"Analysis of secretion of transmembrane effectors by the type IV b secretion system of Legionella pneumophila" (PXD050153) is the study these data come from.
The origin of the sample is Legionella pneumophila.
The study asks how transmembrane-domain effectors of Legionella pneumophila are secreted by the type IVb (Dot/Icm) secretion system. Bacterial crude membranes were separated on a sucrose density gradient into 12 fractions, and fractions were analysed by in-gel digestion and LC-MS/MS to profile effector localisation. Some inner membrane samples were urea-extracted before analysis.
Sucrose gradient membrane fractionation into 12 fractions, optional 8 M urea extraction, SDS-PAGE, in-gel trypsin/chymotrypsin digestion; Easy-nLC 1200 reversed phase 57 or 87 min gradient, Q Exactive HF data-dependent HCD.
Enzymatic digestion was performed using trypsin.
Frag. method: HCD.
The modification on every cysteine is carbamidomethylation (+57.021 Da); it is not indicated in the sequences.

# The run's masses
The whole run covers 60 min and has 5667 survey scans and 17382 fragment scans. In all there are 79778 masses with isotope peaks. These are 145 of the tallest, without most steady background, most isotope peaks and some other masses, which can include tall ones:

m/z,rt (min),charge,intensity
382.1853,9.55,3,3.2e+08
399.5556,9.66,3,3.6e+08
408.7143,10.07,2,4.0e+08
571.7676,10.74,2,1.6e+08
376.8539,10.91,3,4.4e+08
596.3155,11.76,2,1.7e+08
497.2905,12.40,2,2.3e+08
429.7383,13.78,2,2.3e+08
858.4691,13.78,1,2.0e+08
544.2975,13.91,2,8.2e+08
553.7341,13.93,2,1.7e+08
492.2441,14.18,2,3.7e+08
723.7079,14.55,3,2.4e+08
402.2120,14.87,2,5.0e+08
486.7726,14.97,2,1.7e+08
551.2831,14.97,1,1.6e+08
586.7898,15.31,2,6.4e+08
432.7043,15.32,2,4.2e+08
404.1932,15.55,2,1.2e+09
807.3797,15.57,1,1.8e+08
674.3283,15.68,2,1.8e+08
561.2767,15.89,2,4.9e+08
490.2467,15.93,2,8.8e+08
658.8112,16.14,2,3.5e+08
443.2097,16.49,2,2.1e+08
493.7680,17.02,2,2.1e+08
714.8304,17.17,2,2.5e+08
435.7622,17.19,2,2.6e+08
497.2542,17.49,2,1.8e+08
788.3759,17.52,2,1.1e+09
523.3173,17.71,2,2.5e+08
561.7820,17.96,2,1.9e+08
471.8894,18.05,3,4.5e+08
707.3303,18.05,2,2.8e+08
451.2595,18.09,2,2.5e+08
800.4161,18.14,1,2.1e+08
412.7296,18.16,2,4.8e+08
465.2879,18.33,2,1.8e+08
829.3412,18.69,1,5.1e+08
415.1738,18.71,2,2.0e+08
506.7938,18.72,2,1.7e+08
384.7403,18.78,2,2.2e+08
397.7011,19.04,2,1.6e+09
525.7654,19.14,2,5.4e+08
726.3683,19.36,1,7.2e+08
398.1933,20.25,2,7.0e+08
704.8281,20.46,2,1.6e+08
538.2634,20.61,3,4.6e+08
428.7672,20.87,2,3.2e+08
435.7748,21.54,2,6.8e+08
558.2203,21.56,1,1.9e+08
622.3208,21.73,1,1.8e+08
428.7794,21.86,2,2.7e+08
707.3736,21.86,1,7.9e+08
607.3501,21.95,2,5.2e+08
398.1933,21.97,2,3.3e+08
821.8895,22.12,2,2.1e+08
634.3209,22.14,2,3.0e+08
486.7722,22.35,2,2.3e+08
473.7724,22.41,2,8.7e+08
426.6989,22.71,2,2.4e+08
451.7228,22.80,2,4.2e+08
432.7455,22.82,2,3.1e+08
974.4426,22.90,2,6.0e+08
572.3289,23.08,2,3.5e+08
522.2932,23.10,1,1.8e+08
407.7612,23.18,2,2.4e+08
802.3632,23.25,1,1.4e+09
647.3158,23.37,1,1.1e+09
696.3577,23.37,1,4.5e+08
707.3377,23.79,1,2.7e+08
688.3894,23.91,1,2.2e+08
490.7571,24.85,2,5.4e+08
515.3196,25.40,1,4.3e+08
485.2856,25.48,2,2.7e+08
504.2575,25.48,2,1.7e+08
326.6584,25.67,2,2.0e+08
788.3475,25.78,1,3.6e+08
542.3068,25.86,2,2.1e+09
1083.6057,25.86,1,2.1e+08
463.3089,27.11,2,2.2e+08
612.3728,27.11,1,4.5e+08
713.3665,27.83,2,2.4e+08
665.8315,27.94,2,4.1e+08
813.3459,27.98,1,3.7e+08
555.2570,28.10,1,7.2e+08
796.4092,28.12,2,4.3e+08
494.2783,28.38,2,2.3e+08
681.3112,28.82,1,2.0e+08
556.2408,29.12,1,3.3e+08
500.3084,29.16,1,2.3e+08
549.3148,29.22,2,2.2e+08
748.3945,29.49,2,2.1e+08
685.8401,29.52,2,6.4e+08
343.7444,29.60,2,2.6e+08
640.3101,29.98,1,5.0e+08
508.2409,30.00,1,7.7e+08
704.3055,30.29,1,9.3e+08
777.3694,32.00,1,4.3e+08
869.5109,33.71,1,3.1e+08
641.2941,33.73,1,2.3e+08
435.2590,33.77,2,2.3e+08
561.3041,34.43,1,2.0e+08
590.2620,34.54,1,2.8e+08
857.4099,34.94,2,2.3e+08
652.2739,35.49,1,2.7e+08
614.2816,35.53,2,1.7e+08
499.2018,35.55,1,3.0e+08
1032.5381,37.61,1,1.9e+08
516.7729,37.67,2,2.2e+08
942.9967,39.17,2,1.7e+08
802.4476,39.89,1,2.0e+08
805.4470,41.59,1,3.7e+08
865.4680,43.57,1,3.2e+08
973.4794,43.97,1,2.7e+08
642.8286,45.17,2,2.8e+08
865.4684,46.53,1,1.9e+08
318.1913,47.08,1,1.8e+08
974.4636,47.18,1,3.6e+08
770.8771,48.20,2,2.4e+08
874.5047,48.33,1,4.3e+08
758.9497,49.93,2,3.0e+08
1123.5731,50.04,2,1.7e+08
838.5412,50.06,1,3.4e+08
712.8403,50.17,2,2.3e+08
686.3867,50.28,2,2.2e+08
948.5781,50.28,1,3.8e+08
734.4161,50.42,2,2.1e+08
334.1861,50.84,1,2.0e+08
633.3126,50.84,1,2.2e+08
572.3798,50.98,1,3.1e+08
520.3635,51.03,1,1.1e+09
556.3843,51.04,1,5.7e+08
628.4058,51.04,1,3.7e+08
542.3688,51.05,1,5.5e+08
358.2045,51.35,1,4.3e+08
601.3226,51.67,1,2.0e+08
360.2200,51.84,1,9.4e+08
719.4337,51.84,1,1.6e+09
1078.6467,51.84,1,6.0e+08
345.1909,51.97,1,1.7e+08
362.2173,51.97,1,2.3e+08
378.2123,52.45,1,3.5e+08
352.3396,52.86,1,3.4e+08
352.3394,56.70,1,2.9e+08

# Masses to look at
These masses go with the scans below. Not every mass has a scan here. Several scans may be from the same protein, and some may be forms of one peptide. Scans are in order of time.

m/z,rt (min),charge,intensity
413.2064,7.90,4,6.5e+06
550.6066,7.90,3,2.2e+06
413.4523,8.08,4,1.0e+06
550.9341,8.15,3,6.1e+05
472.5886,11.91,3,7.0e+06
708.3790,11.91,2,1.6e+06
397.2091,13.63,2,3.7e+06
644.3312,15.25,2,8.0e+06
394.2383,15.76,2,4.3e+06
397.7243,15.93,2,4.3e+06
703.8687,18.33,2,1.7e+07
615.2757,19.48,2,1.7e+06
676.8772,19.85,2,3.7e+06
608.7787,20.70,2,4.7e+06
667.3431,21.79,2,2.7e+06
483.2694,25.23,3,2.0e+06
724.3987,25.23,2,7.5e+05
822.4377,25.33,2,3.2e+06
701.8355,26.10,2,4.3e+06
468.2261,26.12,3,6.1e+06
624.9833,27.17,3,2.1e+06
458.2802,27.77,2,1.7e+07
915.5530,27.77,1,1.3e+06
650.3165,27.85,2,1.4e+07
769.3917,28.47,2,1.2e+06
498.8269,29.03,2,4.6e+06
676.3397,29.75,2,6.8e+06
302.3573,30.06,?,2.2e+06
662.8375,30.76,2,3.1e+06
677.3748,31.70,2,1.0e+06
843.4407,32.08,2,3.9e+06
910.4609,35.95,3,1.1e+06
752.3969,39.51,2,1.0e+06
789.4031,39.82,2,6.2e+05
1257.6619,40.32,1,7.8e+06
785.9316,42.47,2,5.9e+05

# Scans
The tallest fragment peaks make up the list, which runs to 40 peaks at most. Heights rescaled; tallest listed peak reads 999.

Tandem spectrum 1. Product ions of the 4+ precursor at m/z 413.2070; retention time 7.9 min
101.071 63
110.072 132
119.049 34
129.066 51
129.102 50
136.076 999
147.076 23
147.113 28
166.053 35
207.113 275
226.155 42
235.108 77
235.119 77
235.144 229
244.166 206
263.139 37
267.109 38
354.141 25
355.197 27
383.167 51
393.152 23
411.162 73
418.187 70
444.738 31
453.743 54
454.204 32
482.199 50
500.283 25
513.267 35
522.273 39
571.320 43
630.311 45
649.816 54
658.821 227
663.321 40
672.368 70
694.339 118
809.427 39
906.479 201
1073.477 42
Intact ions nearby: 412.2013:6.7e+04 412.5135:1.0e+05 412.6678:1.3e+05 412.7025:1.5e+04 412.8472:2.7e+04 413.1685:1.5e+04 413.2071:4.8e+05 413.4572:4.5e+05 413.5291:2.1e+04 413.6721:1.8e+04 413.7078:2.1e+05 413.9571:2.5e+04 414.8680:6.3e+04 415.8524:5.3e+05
Match: VYAGSEHPHTAQQPK (high, 99%)
Identified fragments: immonium Q = 101.071; immonium H = 110.072; int(AG) = 129.066; y1-H2O = 129.102; immonium Y = 136.076; y1 = 147.113; int(YA-CO) = 207.113; y2-H2O = 226.155; int(YA) = 235.108; int(HP) = 235.119; a2 = 235.144; y2 = 244.166; b2 = 263.139; int(EH) = 267.109; int(SEH) = 354.141; y3-NH3 = 355.197; int(GSEH) = 411.162; y8-H2O^2 = 444.738; y8^2 = 453.743; y4 = 500.283; y9-H2O^2 = 513.267; y9^2 = 522.273; y5 = 571.320; y11^2 = 630.311; y12-H2O^2 = 649.816; y12^2 = 658.821; int(PHTAQQ) = 663.321; y6 = 672.368; y13^2 = 694.339; y7 = 809.427; y8 = 906.479

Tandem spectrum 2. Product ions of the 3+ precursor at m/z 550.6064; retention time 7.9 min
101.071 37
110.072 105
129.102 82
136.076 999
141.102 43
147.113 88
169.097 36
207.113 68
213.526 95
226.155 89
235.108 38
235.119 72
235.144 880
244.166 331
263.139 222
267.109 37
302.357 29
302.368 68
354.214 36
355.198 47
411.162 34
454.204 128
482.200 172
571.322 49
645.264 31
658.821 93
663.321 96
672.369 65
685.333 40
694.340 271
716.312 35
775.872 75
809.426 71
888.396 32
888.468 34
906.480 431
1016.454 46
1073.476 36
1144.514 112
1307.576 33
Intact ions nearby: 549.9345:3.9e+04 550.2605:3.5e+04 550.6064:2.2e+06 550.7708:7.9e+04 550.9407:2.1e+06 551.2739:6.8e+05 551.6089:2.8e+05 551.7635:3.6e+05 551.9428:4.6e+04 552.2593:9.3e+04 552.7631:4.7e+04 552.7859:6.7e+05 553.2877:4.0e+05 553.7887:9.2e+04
The same neutral mass as scan 1, in a different charge state and at about the same time. Shared peaks include scan 1's y1, y2, y5, y6, y7, y8, y12^2 and y13^2.
Match: VYAGSEHPHTAQQPK (high, 99%)
Identified fragments: immonium Q = 101.071; immonium H = 110.072; y1-H2O = 129.102; immonium Y = 136.076; y1 = 147.113; int(YA-CO) = 207.113; y2-H2O = 226.155; int(YA) = 235.108; int(HP) = 235.119; a2 = 235.144; y2 = 244.166; b2 = 263.139; int(EH) = 267.109; y3-H2O = 354.214; y3-NH3 = 355.198; int(GSEH) = 411.162; y5 = 571.322; y12^2 = 658.821; int(PHTAQQ) = 663.321; y6 = 672.369; y13-H2O^2 = 685.333; y13^2 = 694.340; y14^2 = 775.872; y7 = 809.426; y8-H2O = 888.468; y8 = 906.480

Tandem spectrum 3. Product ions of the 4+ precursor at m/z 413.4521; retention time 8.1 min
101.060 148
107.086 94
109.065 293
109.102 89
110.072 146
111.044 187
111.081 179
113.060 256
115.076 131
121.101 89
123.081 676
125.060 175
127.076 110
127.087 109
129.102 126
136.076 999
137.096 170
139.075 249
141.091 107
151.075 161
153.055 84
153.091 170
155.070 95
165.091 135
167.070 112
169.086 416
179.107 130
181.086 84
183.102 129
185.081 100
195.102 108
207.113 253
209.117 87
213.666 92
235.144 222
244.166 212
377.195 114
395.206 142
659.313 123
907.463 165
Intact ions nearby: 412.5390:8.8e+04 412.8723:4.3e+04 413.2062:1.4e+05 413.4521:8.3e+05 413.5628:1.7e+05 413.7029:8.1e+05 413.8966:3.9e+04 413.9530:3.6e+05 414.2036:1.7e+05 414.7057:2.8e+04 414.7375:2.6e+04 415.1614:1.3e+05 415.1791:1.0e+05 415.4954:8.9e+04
Match: VYAGSEHPHTAQ(+0.98)QPK (very low, 20%) / VYAGSEHPHTAQQ(+0.98)PK (very low, 15%)
Identified fragments for the leading candidate: immonium H = 110.072; y1-H2O = 129.102; immonium Y = 136.076; a2 = 235.144; y2 = 244.166; y12^2 = 659.313; y8 = 907.463

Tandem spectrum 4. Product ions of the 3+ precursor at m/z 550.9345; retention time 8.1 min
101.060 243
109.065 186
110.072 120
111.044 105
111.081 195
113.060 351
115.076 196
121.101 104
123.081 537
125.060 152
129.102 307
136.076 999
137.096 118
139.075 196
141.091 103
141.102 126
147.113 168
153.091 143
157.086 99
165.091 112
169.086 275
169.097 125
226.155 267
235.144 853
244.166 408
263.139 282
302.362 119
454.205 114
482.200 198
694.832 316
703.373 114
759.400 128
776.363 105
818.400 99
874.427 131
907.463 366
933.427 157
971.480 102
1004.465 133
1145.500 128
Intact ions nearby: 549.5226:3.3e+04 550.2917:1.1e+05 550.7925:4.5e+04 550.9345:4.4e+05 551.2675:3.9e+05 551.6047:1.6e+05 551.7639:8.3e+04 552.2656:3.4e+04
Relative to scan 1, this peptide measures about 0.98 Da heavier. Recurring here: scan 1's b2, y1 and y2. Moved by the same mass, divided by the ion's charge: that scan's y8 to 907.463, y13^2 to 694.832.
Match: VYAGSEHPHTAQQ(+0.98)PK (low, 50%) / VYAGSEHPHTAQ(+0.98)QPK (very low, 35%)
Identified fragments for the leading candidate: immonium H = 110.072; y1-H2O = 129.102; immonium Y = 136.076; y1 = 147.113; y2-H2O = 226.155; a2 = 235.144; y2 = 244.166; b2 = 263.139; y13^2 = 694.832; y14^2 = 776.363; y8 = 907.463

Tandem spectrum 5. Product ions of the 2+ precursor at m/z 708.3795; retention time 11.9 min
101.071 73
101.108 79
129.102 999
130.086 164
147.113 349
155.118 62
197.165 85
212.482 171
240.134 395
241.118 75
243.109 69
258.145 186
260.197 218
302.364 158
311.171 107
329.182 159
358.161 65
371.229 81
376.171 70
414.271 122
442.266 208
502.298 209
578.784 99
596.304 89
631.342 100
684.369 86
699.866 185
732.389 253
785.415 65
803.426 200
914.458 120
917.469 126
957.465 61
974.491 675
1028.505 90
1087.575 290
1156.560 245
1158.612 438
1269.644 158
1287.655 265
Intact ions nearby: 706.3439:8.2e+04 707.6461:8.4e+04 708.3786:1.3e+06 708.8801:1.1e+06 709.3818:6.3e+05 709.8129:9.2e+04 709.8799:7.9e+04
Match: KEALGNATENQIK (high, 99%)
Identified fragments: immonium Q = 101.071; a1 = 101.108; y1-H2O = 129.102; y1-NH3 = 130.086; y1 = 147.113; b2-H2O = 240.134; b2-NH3 = 241.118; int(NQ) = 243.109; b2 = 258.145; y2 = 260.197; b3-H2O = 311.171; b3 = 329.182; y3-NH3 = 371.229; a4 = 414.271; b4 = 442.266; y4 = 502.298; b11^2 = 578.784; b6-NH3 = 596.304; y5 = 631.342; b7 = 684.369; prec-NH3^2 = 699.866; y6 = 732.389; b8 = 785.415; y7 = 803.426; b9 = 914.458; y8 = 917.469; y9-NH3 = 957.465; y9 = 974.491; b10 = 1028.505; y10 = 1087.575; b11 = 1156.560; y11 = 1158.612; b12 = 1269.644; y12 = 1287.655

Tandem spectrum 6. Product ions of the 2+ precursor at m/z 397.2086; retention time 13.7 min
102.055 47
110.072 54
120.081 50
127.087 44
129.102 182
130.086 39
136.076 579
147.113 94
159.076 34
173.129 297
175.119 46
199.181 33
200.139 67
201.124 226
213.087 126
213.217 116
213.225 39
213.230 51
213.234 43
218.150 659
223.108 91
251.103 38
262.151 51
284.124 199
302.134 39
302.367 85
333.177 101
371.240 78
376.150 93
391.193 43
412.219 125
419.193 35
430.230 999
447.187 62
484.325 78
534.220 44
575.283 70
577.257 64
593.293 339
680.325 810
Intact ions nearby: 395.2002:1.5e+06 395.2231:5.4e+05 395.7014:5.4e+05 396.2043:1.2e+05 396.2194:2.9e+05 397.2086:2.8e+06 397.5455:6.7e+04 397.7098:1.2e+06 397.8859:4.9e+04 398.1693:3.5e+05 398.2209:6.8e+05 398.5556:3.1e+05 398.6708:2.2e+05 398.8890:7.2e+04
Match: ISYPDAK (high, 98%)
Identified fragments: y1-H2O = 129.102; y1-NH3 = 130.086; immonium Y = 136.076; y1 = 147.113; a2 = 173.129; y2-H2O = 200.139; b2 = 201.124; int(PD) = 213.087; y2 = 218.150; int(SY-CO) = 223.108; int(SY) = 251.103; int(PDA) = 284.124; y3 = 333.177; int(YPD) = 376.150; y4-H2O = 412.219; y4 = 430.230; int(YPDA) = 447.187; y5-H2O = 575.283; y5 = 593.293; y6 = 680.325

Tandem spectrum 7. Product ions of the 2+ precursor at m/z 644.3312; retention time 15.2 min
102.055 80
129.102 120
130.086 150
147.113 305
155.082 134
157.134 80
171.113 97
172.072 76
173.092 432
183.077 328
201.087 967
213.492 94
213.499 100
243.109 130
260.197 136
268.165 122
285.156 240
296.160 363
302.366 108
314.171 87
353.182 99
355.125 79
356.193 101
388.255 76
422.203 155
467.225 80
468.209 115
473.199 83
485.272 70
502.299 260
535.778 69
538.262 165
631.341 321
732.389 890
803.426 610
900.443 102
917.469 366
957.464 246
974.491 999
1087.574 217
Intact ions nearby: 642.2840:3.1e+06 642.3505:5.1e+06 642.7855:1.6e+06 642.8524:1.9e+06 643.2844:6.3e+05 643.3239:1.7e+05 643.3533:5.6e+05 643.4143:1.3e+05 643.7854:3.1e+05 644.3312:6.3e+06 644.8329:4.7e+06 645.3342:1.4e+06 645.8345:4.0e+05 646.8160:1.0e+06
Against scan 5, the neutral mass is about 128.10 Da lighter. Recurring here: scan 5's y2, y4, y5, y6, y7, y8, y9 and y10. Shifted by that mass: that scan's b3 to 201.087 (b2 here), b4 to 314.171 (b3 here).
Match: EALGNATENQIK (high, 99%)
Identified fragments: a1 = 102.055; y1-H2O = 129.102; y1-NH3 = 130.086; y1 = 147.113; int(LG) = 171.113; int(GN) = 172.072; a2 = 173.092; b2-H2O = 183.077; b2 = 201.087; int(NQ) = 243.109; y2 = 260.197; int(LGN) = 285.156; b3-H2O = 296.160; b3 = 314.171; b4-H2O = 353.182; int(NQI) = 356.193; y3 = 388.255; b5-H2O = 467.225; b5-NH3 = 468.209; int(TENQ) = 473.199; y4-NH3 = 485.272; y4 = 502.299; y10-NH3^2 = 535.778; b6-H2O = 538.262; y5 = 631.341; y6 = 732.389; y7 = 803.426; y8-NH3 = 900.443; y8 = 917.469; y9-NH3 = 957.464; y9 = 974.491; y10 = 1087.574

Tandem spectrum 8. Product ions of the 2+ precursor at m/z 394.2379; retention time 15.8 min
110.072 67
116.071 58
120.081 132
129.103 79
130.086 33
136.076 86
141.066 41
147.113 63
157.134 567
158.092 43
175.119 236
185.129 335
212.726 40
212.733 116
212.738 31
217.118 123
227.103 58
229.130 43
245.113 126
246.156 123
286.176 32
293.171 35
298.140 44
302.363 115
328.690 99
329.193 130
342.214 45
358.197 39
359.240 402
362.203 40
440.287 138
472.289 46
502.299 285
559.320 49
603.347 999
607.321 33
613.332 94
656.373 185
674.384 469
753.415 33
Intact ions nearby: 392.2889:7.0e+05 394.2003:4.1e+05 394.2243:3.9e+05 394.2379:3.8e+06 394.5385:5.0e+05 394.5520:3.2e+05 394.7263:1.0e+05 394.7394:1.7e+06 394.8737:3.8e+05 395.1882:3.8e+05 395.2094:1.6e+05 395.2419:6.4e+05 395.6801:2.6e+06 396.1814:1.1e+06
Match: LATE(+14.02)IAR (fairly high, 90%)
Identified fragments: a2 = 157.134; y1-NH3 = 158.092; y1 = 175.119; b2 = 185.129; int(TE(+14.02)-CO) = 217.118; int(TE(+14.02)-H2O) = 227.103; y2-NH3 = 229.130; int(TE(+14.02)) = 245.113; y2 = 246.156; b3 = 286.176; y5-H2O^2 = 293.171; y6-H2O^2 = 328.690; y3-NH3 = 342.214; int(TE(+14.02)I) = 358.197; y3 = 359.240; y4 = 502.299; y5 = 603.347; y6-H2O = 656.373; y6 = 674.384

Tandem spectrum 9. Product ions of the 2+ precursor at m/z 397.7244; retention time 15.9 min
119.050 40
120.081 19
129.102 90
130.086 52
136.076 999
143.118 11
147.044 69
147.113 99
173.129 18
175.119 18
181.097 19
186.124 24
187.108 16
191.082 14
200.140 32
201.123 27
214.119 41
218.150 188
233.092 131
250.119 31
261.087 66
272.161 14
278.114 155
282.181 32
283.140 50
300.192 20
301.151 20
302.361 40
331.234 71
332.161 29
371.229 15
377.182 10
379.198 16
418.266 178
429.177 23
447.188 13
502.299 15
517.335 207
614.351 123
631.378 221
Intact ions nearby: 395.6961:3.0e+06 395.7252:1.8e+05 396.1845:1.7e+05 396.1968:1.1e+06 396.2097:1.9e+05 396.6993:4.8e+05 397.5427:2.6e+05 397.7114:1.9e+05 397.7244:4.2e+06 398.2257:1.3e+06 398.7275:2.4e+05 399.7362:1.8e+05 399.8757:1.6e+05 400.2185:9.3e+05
Match: YNVSIAK (high, 99%)
Identified fragments: y1-H2O = 129.102; y1-NH3 = 130.086; immonium Y = 136.076; y1 = 147.113; int(NV-CO) = 186.124; int(VS) = 187.108; y2-H2O = 200.140; y2-NH3 = 201.123; int(NV) = 214.119; y2 = 218.150; a2 = 250.119; b2-NH3 = 261.087; int(SIA) = 272.161; b2 = 278.114; int(VSI-H2O) = 282.181; int(NVS-H2O) = 283.140; int(VSI) = 300.192; int(NVS) = 301.151; y3 = 331.234; int(VSIA) = 371.229; b3 = 377.182; y4 = 418.266; b4-NH3 = 447.188; y5 = 517.335; y6-NH3 = 614.351; y6 = 631.378

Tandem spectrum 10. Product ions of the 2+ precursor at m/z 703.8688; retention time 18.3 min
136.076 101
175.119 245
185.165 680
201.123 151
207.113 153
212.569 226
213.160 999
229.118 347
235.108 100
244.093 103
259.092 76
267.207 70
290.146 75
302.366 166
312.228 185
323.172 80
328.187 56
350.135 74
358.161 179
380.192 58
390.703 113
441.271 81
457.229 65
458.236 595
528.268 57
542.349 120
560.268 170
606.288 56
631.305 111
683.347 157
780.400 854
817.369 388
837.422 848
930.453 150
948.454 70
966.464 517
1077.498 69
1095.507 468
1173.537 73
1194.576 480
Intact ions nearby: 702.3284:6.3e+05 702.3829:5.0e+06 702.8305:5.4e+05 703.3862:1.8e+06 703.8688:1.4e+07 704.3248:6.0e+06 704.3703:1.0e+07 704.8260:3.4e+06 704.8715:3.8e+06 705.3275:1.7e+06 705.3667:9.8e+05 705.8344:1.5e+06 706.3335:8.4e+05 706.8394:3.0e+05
Match: IVVEEGPPQPADR (high, 99%)
Identified fragments: y1 = 175.119; a2 = 185.165; int(VE-CO) = 201.123; b2 = 213.160; int(VE) = 229.118; int(EE) = 259.092; y2 = 290.146; b3 = 312.228; int(PPQ) = 323.172; int(VVE) = 328.187; int(VEE) = 358.161; int(GPPQ) = 380.192; y7^2 = 390.703; b4 = 441.271; int(VVEE) = 457.229; y4 = 458.236; int(PPQPAD) = 606.288; y6 = 683.347; y7 = 780.400; y8 = 837.422; y9-H2O = 948.454; y9 = 966.464; y10-H2O = 1077.498; y10 = 1095.507; y11 = 1194.576

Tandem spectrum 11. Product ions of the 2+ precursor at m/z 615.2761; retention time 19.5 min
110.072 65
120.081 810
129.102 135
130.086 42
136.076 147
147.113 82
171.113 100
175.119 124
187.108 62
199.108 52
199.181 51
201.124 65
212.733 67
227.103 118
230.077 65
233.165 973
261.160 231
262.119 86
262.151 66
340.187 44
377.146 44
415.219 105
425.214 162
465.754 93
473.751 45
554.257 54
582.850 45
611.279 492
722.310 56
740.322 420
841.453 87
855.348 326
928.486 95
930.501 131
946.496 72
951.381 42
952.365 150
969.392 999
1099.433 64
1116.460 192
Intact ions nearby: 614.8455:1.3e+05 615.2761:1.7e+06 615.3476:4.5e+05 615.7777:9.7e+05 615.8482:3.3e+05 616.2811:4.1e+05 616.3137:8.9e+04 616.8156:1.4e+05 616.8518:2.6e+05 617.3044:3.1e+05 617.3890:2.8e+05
Match: LFNDEGEYSR (high, 99%)
Identified fragments: immonium F = 120.081; immonium Y = 136.076; y1 = 175.119; int(ND) = 230.077; a2 = 233.165; b2 = 261.160; int(FN) = 262.119; y2 = 262.151; int(FND) = 377.146; y3 = 425.214; y4 = 554.257; y5 = 611.279; y6-H2O = 722.310; y6 = 740.322; y7 = 855.348; b8-NH3 = 951.381; y8-NH3 = 952.365; y8 = 969.392; y9-NH3 = 1099.433; y9 = 1116.460

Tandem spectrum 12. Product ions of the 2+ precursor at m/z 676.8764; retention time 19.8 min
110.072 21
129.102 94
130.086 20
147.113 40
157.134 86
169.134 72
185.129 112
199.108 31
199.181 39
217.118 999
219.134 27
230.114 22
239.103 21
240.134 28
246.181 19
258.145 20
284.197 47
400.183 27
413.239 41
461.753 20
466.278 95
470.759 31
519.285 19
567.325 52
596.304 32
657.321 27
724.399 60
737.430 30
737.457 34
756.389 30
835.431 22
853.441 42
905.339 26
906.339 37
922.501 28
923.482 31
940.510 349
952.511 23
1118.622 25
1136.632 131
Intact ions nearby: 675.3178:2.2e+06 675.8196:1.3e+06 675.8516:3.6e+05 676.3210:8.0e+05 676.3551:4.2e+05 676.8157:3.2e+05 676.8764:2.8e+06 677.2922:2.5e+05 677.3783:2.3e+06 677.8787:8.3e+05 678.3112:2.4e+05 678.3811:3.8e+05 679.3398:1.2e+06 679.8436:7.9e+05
Match: LINQM(+15.99)GITPPPR (low, 50%)
Identified fragments: a2 = 199.181; y4 = 466.278; y5 = 567.325; y7 = 737.430

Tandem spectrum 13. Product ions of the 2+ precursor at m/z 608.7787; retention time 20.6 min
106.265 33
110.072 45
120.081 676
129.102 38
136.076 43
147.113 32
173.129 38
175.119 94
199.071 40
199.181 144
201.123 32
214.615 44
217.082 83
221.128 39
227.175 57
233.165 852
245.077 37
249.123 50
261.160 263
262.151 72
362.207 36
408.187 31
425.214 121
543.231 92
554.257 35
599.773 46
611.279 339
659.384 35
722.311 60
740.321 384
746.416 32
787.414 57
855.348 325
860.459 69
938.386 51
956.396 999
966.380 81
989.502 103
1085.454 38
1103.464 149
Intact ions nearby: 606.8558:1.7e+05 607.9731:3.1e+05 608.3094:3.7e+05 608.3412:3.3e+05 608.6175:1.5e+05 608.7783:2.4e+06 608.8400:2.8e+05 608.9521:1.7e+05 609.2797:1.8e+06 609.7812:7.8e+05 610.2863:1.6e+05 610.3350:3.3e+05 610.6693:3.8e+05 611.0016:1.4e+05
Match: LFTDEGEYSR (high, 99%)
Identified fragments: immonium F = 120.081; immonium Y = 136.076; y1 = 175.119; int(TD-H2O) = 199.071; int(TD) = 217.082; int(FT-CO) = 221.128; a2 = 233.165; int(DE) = 245.077; int(FT) = 249.123; b2 = 261.160; y2 = 262.151; b3 = 362.207; y3-NH3 = 408.187; y3 = 425.214; y9-H2O^2 = 543.231; y4 = 554.257; prec-H2O^2 = 599.773; y5 = 611.279; y6-H2O = 722.311; y6 = 740.321; y7 = 855.348; y8-H2O = 938.386; y8 = 956.396; y9-H2O = 1085.454; y9 = 1103.464

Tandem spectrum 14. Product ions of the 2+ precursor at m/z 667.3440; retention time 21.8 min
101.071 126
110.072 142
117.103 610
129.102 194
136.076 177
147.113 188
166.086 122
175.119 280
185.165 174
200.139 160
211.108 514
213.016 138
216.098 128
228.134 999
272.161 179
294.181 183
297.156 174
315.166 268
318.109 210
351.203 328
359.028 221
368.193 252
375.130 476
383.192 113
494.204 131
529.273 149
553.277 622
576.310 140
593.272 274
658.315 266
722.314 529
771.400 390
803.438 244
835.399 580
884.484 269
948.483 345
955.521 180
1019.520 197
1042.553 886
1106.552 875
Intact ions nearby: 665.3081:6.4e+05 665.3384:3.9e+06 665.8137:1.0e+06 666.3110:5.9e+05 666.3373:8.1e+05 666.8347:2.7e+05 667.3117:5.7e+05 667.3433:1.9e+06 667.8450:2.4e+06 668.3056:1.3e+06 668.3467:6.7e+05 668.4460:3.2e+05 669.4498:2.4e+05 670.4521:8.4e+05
Match: VQSALLEAM(+15.99)AER (high, 99%)
Identified fragments: immonium Q = 101.071; y1 = 175.119; a2 = 200.139; b2-NH3 = 211.108; int(QS) = 216.098; b2 = 228.134; int(SAL) = 272.161; b3-H2O = 297.156; b3 = 315.166; b4-H2O = 368.193; y5-CH4SO = 529.273; y5 = 593.272; y6-CH4SO = 658.315; y6 = 722.314; y7-CH4SO = 771.400; y7 = 835.399; y8-CH4SO = 884.484; y8 = 948.483; y9-CH4SO = 955.521; y9 = 1019.520; y10-CH4SO = 1042.553; y10 = 1106.552

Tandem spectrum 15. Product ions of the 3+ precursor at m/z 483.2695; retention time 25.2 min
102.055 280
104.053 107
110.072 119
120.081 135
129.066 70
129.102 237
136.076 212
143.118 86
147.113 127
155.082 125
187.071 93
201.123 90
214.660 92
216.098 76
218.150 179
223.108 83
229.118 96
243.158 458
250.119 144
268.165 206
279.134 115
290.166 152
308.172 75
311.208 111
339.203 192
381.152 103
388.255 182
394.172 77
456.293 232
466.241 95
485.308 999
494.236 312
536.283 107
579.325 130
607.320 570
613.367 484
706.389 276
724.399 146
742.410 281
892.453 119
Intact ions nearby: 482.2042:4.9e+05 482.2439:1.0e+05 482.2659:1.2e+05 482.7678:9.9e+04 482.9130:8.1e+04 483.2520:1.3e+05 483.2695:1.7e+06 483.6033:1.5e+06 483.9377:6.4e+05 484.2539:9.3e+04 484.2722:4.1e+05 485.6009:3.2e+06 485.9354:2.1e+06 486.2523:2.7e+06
Match: ADGHLLVEGAPGLAK (high, 99%)
Identified fragments: immonium E = 102.055; immonium H = 110.072; int(GA) = 129.066; y1-H2O = 129.102; y1 = 147.113; int(PG) = 155.082; b2 = 187.071; y2-NH3 = 201.123; a3 = 216.098; y2 = 218.150; int(VE) = 229.118; y5^2 = 243.158; int(PGL) = 268.165; int(GHL) = 308.172; int(APGL) = 339.203; b4 = 381.152; y4 = 388.255; a5 = 466.241; y5 = 485.308; b5 = 494.236; a6 = 579.325; b6 = 607.320; y7 = 613.367; b7 = 706.389; y8-H2O = 724.399; y8 = 742.410; b9 = 892.453

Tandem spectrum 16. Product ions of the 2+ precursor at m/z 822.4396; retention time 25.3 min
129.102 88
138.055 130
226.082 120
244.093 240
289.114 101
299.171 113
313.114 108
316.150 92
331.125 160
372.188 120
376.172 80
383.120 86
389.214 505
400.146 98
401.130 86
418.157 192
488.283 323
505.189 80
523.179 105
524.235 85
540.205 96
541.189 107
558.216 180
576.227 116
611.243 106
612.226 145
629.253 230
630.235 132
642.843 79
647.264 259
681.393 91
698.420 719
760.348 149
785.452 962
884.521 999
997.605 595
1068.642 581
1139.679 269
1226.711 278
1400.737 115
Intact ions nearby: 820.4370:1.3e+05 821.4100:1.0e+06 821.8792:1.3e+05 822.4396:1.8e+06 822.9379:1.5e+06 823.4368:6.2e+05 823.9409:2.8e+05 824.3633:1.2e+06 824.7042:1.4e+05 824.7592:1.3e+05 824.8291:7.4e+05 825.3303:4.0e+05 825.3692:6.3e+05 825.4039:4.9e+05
Match: SSNESAAIVSPIVNQK (fairly high, 90%)
Identified fragments: y1-H2O = 129.102; int(NE-H2O) = 226.082; int(NE) = 244.093; b3 = 289.114; int(SNE-H2O) = 313.114; int(SNE) = 331.125; y3-NH3 = 372.188; y3 = 389.214; b4-H2O = 400.146; b4-NH3 = 401.130; b4 = 418.157; y4 = 488.283; b5 = 505.189; b6-H2O = 558.216; b6 = 576.227; b7-H2O = 629.253; b7-NH3 = 630.235; b7 = 647.264; y6-NH3 = 681.393; y6 = 698.420; b8 = 760.348; y7 = 785.452; y8 = 884.521; y9 = 997.605; y10 = 1068.642; y11 = 1139.679; y12 = 1226.711

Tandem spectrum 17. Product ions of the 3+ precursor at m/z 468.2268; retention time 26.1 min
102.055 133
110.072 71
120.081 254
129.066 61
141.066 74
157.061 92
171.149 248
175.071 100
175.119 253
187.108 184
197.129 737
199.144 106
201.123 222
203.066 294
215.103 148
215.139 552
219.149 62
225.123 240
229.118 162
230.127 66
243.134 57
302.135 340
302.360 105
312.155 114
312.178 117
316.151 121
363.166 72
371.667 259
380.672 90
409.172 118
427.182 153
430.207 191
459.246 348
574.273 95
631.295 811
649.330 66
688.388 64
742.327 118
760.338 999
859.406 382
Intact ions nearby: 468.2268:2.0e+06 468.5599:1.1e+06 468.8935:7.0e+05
Match: ELSDVVEGDFHR (high, 99%)
Identified fragments: a1 = 102.055; immonium H = 110.072; immonium F = 120.081; int(VV-CO) = 171.149; int(SD-CO) = 175.071; y1 = 175.119; int(DV-CO) = 187.108; int(VV) = 199.144; int(LS) = 201.123; int(SD) = 203.066; int(DV) = 215.103; a2 = 215.139; b2-H2O = 225.123; int(VE) = 229.118; y3^2 = 230.127; b2 = 243.134; int(SDV) = 302.135; b3-H2O = 312.155; y2 = 312.178; y5^2 = 316.151; y6-H2O^2 = 371.667; y6^2 = 380.672; b4-H2O = 427.182; y7^2 = 430.207; y3 = 459.246; y4 = 574.273; y5 = 631.295; y6-H2O = 742.327; y6 = 760.338; y7 = 859.406

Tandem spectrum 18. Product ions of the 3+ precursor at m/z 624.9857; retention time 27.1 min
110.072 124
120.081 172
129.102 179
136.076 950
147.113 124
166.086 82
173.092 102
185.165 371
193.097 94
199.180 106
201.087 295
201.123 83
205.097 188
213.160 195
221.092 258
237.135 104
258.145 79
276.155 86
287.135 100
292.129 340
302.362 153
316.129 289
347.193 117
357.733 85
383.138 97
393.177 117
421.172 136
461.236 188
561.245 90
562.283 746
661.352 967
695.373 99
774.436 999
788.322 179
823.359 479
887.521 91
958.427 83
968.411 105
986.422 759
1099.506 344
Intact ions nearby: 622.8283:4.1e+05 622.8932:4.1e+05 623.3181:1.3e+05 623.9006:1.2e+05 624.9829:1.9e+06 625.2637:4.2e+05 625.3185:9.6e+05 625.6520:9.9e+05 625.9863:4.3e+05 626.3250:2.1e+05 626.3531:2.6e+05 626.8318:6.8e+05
Match: TPHVDTGDYIIVTNAEK (high, 99%)
Identified fragments: immonium H = 110.072; y1-H2O = 129.102; immonium Y = 136.076; y1 = 147.113; int(AE-CO) = 173.092; int(IV-CO) = 185.165; int(AE) = 201.087; int(VT) = 201.123; int(IV) = 213.160; int(HV) = 237.135; y2-H2O = 258.145; y2 = 276.155; int(TNA) = 287.135; y3 = 347.193; y4 = 461.236; y5 = 562.283; y6 = 661.352; y7 = 774.436; b8 = 823.359; y8 = 887.521; a9 = 958.427; b9-H2O = 968.411; b9 = 986.422; b10 = 1099.506

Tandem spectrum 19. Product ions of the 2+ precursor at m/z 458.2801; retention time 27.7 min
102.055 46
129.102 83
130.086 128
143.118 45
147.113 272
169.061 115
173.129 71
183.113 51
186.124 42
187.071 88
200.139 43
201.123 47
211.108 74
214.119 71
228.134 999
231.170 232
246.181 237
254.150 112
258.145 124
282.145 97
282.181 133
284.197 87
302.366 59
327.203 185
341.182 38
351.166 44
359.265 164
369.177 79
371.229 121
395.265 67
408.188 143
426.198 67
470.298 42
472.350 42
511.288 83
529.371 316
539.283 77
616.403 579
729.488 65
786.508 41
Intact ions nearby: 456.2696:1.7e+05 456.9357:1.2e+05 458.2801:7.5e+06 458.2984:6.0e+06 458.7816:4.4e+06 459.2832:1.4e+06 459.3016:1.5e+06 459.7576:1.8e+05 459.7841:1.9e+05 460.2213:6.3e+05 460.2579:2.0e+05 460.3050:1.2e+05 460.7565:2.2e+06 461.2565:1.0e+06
Match: EGLSGIIVK (high, 99%)
Identified fragments: a1 = 102.055; y1-H2O = 129.102; y1-NH3 = 130.086; y1 = 147.113; b2-H2O = 169.061; int(LS-CO) = 173.129; int(LS-H2O) = 183.113; b2 = 187.071; int(LS) = 201.123; y2 = 246.181; int(GLS) = 258.145; b3-H2O = 282.145; int(GII) = 284.197; y3 = 359.265; b4-H2O = 369.177; int(LSGI) = 371.229; b5-H2O = 426.198; y4 = 472.350; y5 = 529.371; b6-H2O = 539.283; y6 = 616.403; y7 = 729.488; y8 = 786.508

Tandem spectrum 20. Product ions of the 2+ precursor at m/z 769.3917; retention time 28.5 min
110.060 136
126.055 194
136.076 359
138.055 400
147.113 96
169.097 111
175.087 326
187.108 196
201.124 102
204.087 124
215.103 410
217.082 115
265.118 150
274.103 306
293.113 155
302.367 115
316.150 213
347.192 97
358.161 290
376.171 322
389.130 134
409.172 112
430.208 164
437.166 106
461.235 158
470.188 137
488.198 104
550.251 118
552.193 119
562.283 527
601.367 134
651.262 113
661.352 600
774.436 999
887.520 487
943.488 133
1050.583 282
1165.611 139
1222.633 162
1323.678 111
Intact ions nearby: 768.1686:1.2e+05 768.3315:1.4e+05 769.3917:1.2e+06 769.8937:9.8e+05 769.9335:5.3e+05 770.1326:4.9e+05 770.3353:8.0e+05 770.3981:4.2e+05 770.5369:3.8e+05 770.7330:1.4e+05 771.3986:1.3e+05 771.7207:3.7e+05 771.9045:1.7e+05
Compared with scan 18, the neutral mass is about 335.17 Da lighter. Recurring here: that scan's y1, y3, y4, y5, y6, y7 and y8. Shifted by that mass: scan 18's b8 to 488.198 (b5 here), b9 to 651.262 (b6 here).
Match: VDTGDYIIVTNAEK (high, 99%)
Identified fragments: immonium Y = 136.076; y1 = 147.113; a2 = 187.108; int(VT) = 201.124; b2 = 215.103; int(DT) = 217.082; int(DTG) = 274.103; b3 = 316.150; y3 = 347.192; int(DTGD) = 389.130; int(TGDY) = 437.166; y4 = 461.235; b5-H2O = 470.188; b5 = 488.198; y5 = 562.283; b6 = 651.262; y6 = 661.352; y7 = 774.436; y8 = 887.520; y9 = 1050.583; y10 = 1165.611; y11 = 1222.633; y12 = 1323.678

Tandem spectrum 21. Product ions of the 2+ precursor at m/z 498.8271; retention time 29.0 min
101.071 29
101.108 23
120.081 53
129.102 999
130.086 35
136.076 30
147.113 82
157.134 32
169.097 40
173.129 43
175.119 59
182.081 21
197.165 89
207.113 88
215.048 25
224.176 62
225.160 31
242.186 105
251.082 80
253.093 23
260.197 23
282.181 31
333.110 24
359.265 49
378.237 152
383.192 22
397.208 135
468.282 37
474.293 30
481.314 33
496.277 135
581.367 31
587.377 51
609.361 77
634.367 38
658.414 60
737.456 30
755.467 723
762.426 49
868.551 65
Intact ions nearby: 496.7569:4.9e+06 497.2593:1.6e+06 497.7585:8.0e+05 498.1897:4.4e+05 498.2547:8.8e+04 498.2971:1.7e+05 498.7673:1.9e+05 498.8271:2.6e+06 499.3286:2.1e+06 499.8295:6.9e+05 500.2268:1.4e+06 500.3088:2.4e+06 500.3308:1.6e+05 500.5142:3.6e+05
Match: KLPALDVLK (high, 99%)
Identified fragments: a1 = 101.108; y1-H2O = 129.102; y1-NH3 = 130.086; y1 = 147.113; int(PA) = 169.097; b2-H2O = 224.176; b2-NH3 = 225.160; b2 = 242.186; y2 = 260.197; int(LPA) = 282.181; y3 = 359.265; y7^2 = 378.237; int(PALD) = 397.208; y4 = 474.293; int(PALDV) = 496.277; y5 = 587.377; int(PALDVL) = 609.361; y6 = 658.414; b7 = 737.456; y7 = 755.467; y8 = 868.551

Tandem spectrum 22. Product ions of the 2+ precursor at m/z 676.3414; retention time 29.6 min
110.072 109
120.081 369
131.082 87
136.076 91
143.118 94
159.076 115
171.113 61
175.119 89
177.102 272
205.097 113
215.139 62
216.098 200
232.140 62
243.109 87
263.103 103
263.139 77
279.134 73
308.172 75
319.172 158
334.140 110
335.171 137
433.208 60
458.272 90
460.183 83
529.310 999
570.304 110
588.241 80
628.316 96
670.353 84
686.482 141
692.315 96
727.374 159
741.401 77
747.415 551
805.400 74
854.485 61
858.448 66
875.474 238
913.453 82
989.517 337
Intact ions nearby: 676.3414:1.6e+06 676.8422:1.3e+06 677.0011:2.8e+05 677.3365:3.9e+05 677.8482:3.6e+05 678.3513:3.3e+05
Match: SAGFNQAFPISGR (high, 99%)
Identified fragments: immonium F = 120.081; a2 = 131.082; b2 = 159.076; y1 = 175.119; int(GF-CO) = 177.102; int(GF) = 205.097; b3 = 216.098; y2 = 232.140; int(NQ) = 243.109; y3 = 319.172; b5-NH3 = 460.183; y5 = 529.310; b6-NH3 = 588.241; y7 = 747.415; y8-NH3 = 858.448; y8 = 875.474; y9 = 989.517

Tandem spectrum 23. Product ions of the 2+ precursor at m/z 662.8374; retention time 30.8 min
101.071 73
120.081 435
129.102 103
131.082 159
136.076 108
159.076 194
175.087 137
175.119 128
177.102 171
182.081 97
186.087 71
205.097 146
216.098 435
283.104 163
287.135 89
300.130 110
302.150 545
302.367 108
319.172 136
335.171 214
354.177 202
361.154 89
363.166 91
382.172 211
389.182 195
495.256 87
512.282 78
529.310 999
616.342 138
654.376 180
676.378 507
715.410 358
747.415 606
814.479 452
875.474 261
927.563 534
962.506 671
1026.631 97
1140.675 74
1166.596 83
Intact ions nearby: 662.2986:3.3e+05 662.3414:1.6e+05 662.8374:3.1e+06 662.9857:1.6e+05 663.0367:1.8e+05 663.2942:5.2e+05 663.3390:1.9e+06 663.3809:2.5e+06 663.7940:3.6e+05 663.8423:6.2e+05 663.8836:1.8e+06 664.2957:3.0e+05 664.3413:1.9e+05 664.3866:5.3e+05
Match: SAGFSQAFPISGR (high, 99%)
Identified fragments: immonium Q = 101.071; immonium F = 120.081; a2 = 131.082; b2 = 159.076; y1 = 175.119; int(GF-CO) = 177.102; int(GF) = 205.097; b3 = 216.098; int(SQA) = 287.135; y3-NH3 = 302.150; y3 = 319.172; a4 = 335.171; b4 = 363.166; y5-NH3 = 512.282; y5 = 529.310; y6 = 676.378; y7 = 747.415; y8 = 875.474; y9 = 962.506; y11 = 1166.596
Probable second peptide in the scan: QGNVLVVNVVER (2+, m/z 663.38): b2 = 186.087; b3 = 300.130; y5 = 616.342; y6 = 715.410; y7 = 814.479; y8 = 927.563; y9 = 1026.631; y10 = 1140.675

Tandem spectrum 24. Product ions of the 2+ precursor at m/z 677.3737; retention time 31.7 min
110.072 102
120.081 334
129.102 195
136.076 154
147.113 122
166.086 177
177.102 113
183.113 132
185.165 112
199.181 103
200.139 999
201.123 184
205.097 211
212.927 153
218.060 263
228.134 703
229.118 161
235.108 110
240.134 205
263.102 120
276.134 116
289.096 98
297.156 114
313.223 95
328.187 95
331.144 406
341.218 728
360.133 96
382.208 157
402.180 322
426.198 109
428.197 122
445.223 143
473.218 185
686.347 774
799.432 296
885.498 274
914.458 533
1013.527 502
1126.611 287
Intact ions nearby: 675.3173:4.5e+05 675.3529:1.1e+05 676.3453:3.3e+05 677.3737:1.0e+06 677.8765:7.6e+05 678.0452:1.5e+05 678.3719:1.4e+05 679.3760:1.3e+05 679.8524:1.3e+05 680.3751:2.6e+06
Match: NLLVDLPAQENK (high, 99%)
Identified fragments: y1-H2O = 129.102; y1 = 147.113; a2 = 200.139; int(DL-CO) = 201.123; b2 = 228.134; int(DL) = 229.118; int(PAQ) = 297.156; a3 = 313.223; int(LVD) = 328.187; b3 = 341.218; int(PAQE) = 426.198; y6 = 686.347; y7 = 799.432; y8 = 914.458; y9 = 1013.527; y10 = 1126.611

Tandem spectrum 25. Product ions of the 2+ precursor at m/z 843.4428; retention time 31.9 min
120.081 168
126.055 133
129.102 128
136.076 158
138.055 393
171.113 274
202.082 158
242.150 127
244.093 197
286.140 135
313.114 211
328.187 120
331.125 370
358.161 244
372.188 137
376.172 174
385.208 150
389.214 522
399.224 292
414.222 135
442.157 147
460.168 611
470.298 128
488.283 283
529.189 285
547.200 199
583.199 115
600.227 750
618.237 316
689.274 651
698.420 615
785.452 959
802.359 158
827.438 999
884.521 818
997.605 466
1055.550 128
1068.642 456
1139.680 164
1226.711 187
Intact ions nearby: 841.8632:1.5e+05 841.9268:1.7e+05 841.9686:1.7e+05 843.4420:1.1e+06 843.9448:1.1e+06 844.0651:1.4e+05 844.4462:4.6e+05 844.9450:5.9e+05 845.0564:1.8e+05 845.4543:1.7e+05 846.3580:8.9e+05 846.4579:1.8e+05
Relative to scan 16, the neutral mass is about 42.01 Da heavier. Shared peaks include scan 16's y4, y6, y7, y8, y9, y10, y11 and y12. Shifted by that mass: scan 16's b3 to 331.125, b4 to 460.168, b5 to 547.200, b6 to 618.237, b7 to 689.274.
Match: (+42.01)-SSNESAAIVSPIVNQK (high, 99%)
Identified fragments: y1-H2O = 129.102; int(SN) = 202.082; int(NE) = 244.093; b3-H2O = 313.114; b3 = 331.125; y3-NH3 = 372.188; y3 = 389.214; b4-H2O = 442.157; b4 = 460.168; y4 = 488.283; b5-H2O = 529.189; b5 = 547.200; b6-H2O = 600.227; b6 = 618.237; b7 = 689.274; y6 = 698.420; y7 = 785.452; b8 = 802.359; y8 = 884.521; y9 = 997.605; y10 = 1068.642; y11 = 1139.680; y12 = 1226.711

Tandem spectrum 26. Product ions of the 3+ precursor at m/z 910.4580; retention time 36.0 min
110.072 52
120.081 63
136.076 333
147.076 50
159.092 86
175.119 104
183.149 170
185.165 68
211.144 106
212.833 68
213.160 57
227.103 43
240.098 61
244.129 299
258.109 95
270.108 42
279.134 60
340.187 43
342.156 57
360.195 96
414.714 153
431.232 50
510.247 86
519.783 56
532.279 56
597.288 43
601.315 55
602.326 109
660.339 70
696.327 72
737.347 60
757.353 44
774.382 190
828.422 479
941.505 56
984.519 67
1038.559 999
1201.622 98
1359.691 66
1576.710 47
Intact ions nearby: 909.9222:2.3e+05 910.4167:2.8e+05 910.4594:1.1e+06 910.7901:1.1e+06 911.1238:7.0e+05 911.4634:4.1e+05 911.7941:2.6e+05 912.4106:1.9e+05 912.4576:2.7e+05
Match: LVM(+15.99)ATQNPIEQEGTYPLPEAQLDR (high, 99%)
Identified fragments: immonium Y = 136.076; y1 = 175.119; int(PI-CO) = 183.149; a2 = 185.165; int(PI) = 211.144; b2 = 213.160; int(PE) = 227.103; int(EQ-H2O) = 240.098; int(EQ) = 258.109; int(PIE) = 340.187; b3 = 360.195; y7^2 = 414.714; b4 = 431.232; y9^2 = 519.783; b5 = 532.279; int(PIEQE) = 597.288; y10^2 = 601.315; y5 = 602.326; b6 = 660.339; b7-NH3 = 757.353; b7 = 774.382; y7 = 828.422; y8 = 941.505; b9 = 984.519; y9 = 1038.559; y10 = 1201.622; y12 = 1359.691

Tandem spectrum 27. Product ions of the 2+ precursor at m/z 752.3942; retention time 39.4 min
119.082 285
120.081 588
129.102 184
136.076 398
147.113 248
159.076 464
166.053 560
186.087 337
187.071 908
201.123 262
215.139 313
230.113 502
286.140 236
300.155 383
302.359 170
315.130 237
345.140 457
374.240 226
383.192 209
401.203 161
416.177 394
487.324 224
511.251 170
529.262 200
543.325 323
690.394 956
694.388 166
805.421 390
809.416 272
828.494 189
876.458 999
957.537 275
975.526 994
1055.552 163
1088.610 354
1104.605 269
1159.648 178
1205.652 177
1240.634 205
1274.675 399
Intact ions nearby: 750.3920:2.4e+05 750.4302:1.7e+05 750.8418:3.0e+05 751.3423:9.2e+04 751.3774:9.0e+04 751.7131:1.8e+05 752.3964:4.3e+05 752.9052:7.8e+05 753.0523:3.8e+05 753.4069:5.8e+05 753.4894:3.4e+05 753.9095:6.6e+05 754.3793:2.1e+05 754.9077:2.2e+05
Match: TQDALVADFPGLTR (high, 99%)
Identified fragments: immonium F = 120.081; int(DA-CO) = 159.076; int(DA) = 187.071; int(LT) = 215.139; b2 = 230.113; int(VAD) = 286.140; int(DAL) = 300.155; int(QDA) = 315.130; b3 = 345.140; b4 = 416.177; b5-H2O = 511.251; b5 = 529.262; y5 = 543.325; y6 = 690.394; y7 = 805.421; y8 = 876.458; y9 = 975.526; y10 = 1088.610; y11 = 1159.648; y12 = 1274.675

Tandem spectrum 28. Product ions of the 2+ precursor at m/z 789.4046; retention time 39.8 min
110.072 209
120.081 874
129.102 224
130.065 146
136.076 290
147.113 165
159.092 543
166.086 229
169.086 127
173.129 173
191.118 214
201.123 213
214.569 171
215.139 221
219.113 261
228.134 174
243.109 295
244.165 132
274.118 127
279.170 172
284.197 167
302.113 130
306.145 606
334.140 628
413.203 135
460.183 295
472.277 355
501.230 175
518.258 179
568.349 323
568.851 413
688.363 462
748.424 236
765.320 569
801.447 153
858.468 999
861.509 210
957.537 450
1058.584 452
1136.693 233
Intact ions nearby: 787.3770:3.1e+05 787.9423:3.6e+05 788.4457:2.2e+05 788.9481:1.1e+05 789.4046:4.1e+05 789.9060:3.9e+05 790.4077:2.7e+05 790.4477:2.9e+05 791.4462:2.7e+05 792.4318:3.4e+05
Match: FADWTVGLGIQQDK (high, 99%)
Identified fragments: immonium F = 120.081; y1-H2O = 129.102; y1 = 147.113; immonium W = 159.092; int(TV-CO) = 173.129; a2 = 191.118; int(TV) = 201.123; b2 = 219.113; int(GLG) = 228.134; int(DW-CO) = 274.118; int(LGI) = 284.197; int(DW) = 302.113; a3 = 306.145; b3 = 334.140; y4-NH3 = 501.230; y4 = 518.258; y6 = 688.363; y7 = 801.447; y8 = 858.468; y9 = 957.537; y10 = 1058.584

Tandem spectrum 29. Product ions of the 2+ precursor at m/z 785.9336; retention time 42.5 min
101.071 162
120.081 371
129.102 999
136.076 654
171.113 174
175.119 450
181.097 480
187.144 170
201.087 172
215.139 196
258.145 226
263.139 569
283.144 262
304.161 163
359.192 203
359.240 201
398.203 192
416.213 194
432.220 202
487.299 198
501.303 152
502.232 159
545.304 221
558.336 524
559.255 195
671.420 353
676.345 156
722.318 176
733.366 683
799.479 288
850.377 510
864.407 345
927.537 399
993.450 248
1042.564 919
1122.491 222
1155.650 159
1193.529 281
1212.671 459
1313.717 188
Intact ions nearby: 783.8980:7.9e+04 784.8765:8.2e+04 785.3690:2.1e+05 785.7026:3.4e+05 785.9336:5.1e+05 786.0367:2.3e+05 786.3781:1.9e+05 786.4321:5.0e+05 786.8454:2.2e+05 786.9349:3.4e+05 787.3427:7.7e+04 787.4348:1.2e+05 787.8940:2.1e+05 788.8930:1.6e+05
Match: SGLTGIDQQIAQALR (high, 99%)
Identified fragments: immonium Q = 101.071; y1 = 175.119; b3 = 258.145; b4 = 359.192; y3 = 359.240; b5-H2O = 398.203; b5 = 416.213; y4 = 487.299; y5 = 558.336; y6 = 671.420; y7 = 799.479; y8 = 927.537; y9 = 1042.564; y10 = 1155.650; y11 = 1212.671; y12 = 1313.717

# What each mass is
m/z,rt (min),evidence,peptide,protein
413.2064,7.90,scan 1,VYAGSEHPHTAQQPK,rplM
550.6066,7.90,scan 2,VYAGSEHPHTAQQPK,rplM
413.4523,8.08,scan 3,VYAGSEHPHTAQ(+0.98)QPK (only a guess),"rplM, if the peptide is right"
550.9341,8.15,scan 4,VYAGSEHPHTAQQ(+0.98)PK (site uncertain),rplM
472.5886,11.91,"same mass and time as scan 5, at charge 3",KEALGNATENQIK,MoxR family ATPase (A0A129LE40)
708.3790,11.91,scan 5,KEALGNATENQIK,MoxR family ATPase (A0A129LE40)
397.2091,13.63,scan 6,ISYPDAK,MoxR family ATPase (A0A129LE40)
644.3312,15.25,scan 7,EALGNATENQIK,MoxR family ATPase (A0A129LE40)
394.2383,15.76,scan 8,LATE(+14.02)IAR,rplM
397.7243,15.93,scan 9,YNVSIAK,ceaC
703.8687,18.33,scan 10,IVVEEGPPQPADR,ceaC
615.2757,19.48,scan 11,LFNDEGEYSR,a variant or close relative of ceaC
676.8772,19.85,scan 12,LINQM(+15.99)GITPPPR (uncertain),"HAAAP family serine/threonine permease (A0A2S6F3Y0), if the peptide is right"
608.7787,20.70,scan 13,LFTDEGEYSR,ceaC
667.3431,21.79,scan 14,VQSALLEAM(+15.99)AER,MoxR family ATPase (A0A129LE40)
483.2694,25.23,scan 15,ADGHLLVEGAPGLAK,MoxR family ATPase (A0A129LE40)
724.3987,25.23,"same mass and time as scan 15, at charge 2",ADGHLLVEGAPGLAK,MoxR family ATPase (A0A129LE40)
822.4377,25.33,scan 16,SSNESAAIVSPIVNQK,HAAAP family serine/threonine permease (A0A2S6F3Y0)
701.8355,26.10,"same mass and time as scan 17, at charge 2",ELSDVVEGDFHR,MoxR family ATPase (A0A129LE40)
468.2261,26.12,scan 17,ELSDVVEGDFHR,MoxR family ATPase (A0A129LE40)
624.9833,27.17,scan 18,TPHVDTGDYIIVTNAEK,rplM
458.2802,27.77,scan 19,EGLSGIIVK,HAAAP family serine/threonine permease (A0A2S6F3Y0)
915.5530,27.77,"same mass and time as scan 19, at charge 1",EGLSGIIVK,HAAAP family serine/threonine permease (A0A2S6F3Y0)
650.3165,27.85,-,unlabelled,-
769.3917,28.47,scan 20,VDTGDYIIVTNAEK,rplM
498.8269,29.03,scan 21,KLPALDVLK,ceaC
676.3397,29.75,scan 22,SAGFNQAFPISGR,a variant or close relative of ceaC
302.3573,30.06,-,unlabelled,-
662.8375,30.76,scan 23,SAGFSQAFPISGR,ceaC
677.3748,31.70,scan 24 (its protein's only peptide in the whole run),NLLVDLPAQENK,DUF945 domain-containing protein (A0AAN5PGD9) (rests on one peptide)
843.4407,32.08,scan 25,(+42.01)-SSNESAAIVSPIVNQK,HAAAP family serine/threonine permease (A0A2S6F3Y0)
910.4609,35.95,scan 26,LVM(+15.99)ATQNPIEQEGTYPLPEAQLDR,MoxR family ATPase (A0A129LE40)
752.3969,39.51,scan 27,TQDALVADFPGLTR,der
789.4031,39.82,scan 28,FADWTVGLGIQQDK,ceaC
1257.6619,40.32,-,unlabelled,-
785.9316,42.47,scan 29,SGLTGIDQQIAQALR,der

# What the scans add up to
- Scans 1, 2, 4, 8, 18 and 20: 4 peptides of Large ribosomal subunit protein uL13 (rplM, Q5ZS12). These scans cover residues 28-34, 45-61 and 124-138 of its 144 residues. Scan 3 may belong here too.
- Scans 5, 6, 7, 14, 15, 17 and 26: 7 peptides of MoxR family ATPase (NCTC12000_03057, A0A129LE40). These scans cover residues 43-57, 63-74, 123-134, 150-173, 180-186 and 197-209 of its 331 residues.
- Scans 9, 10, 11, 13, 21, 22, 23 and 28: 8 peptides of Chemiosmotic efflux system protein C-like protein (ceaC, Q8RNQ6) or of its close relatives.
- Scans 16, 19 and 25: 2 peptides of HAAAP family serine/threonine permease (JBJ86_05600, A0A2S6F3Y0). These scans cover residues 24-39 and 350-358 of its 453 residues. Scan 12 may belong here too.
- Scans 27 and 29: 2 peptides of GTPase Der (der, Q5ZV99). These scans cover residues 25-38 and 93-107 of its 462 residues.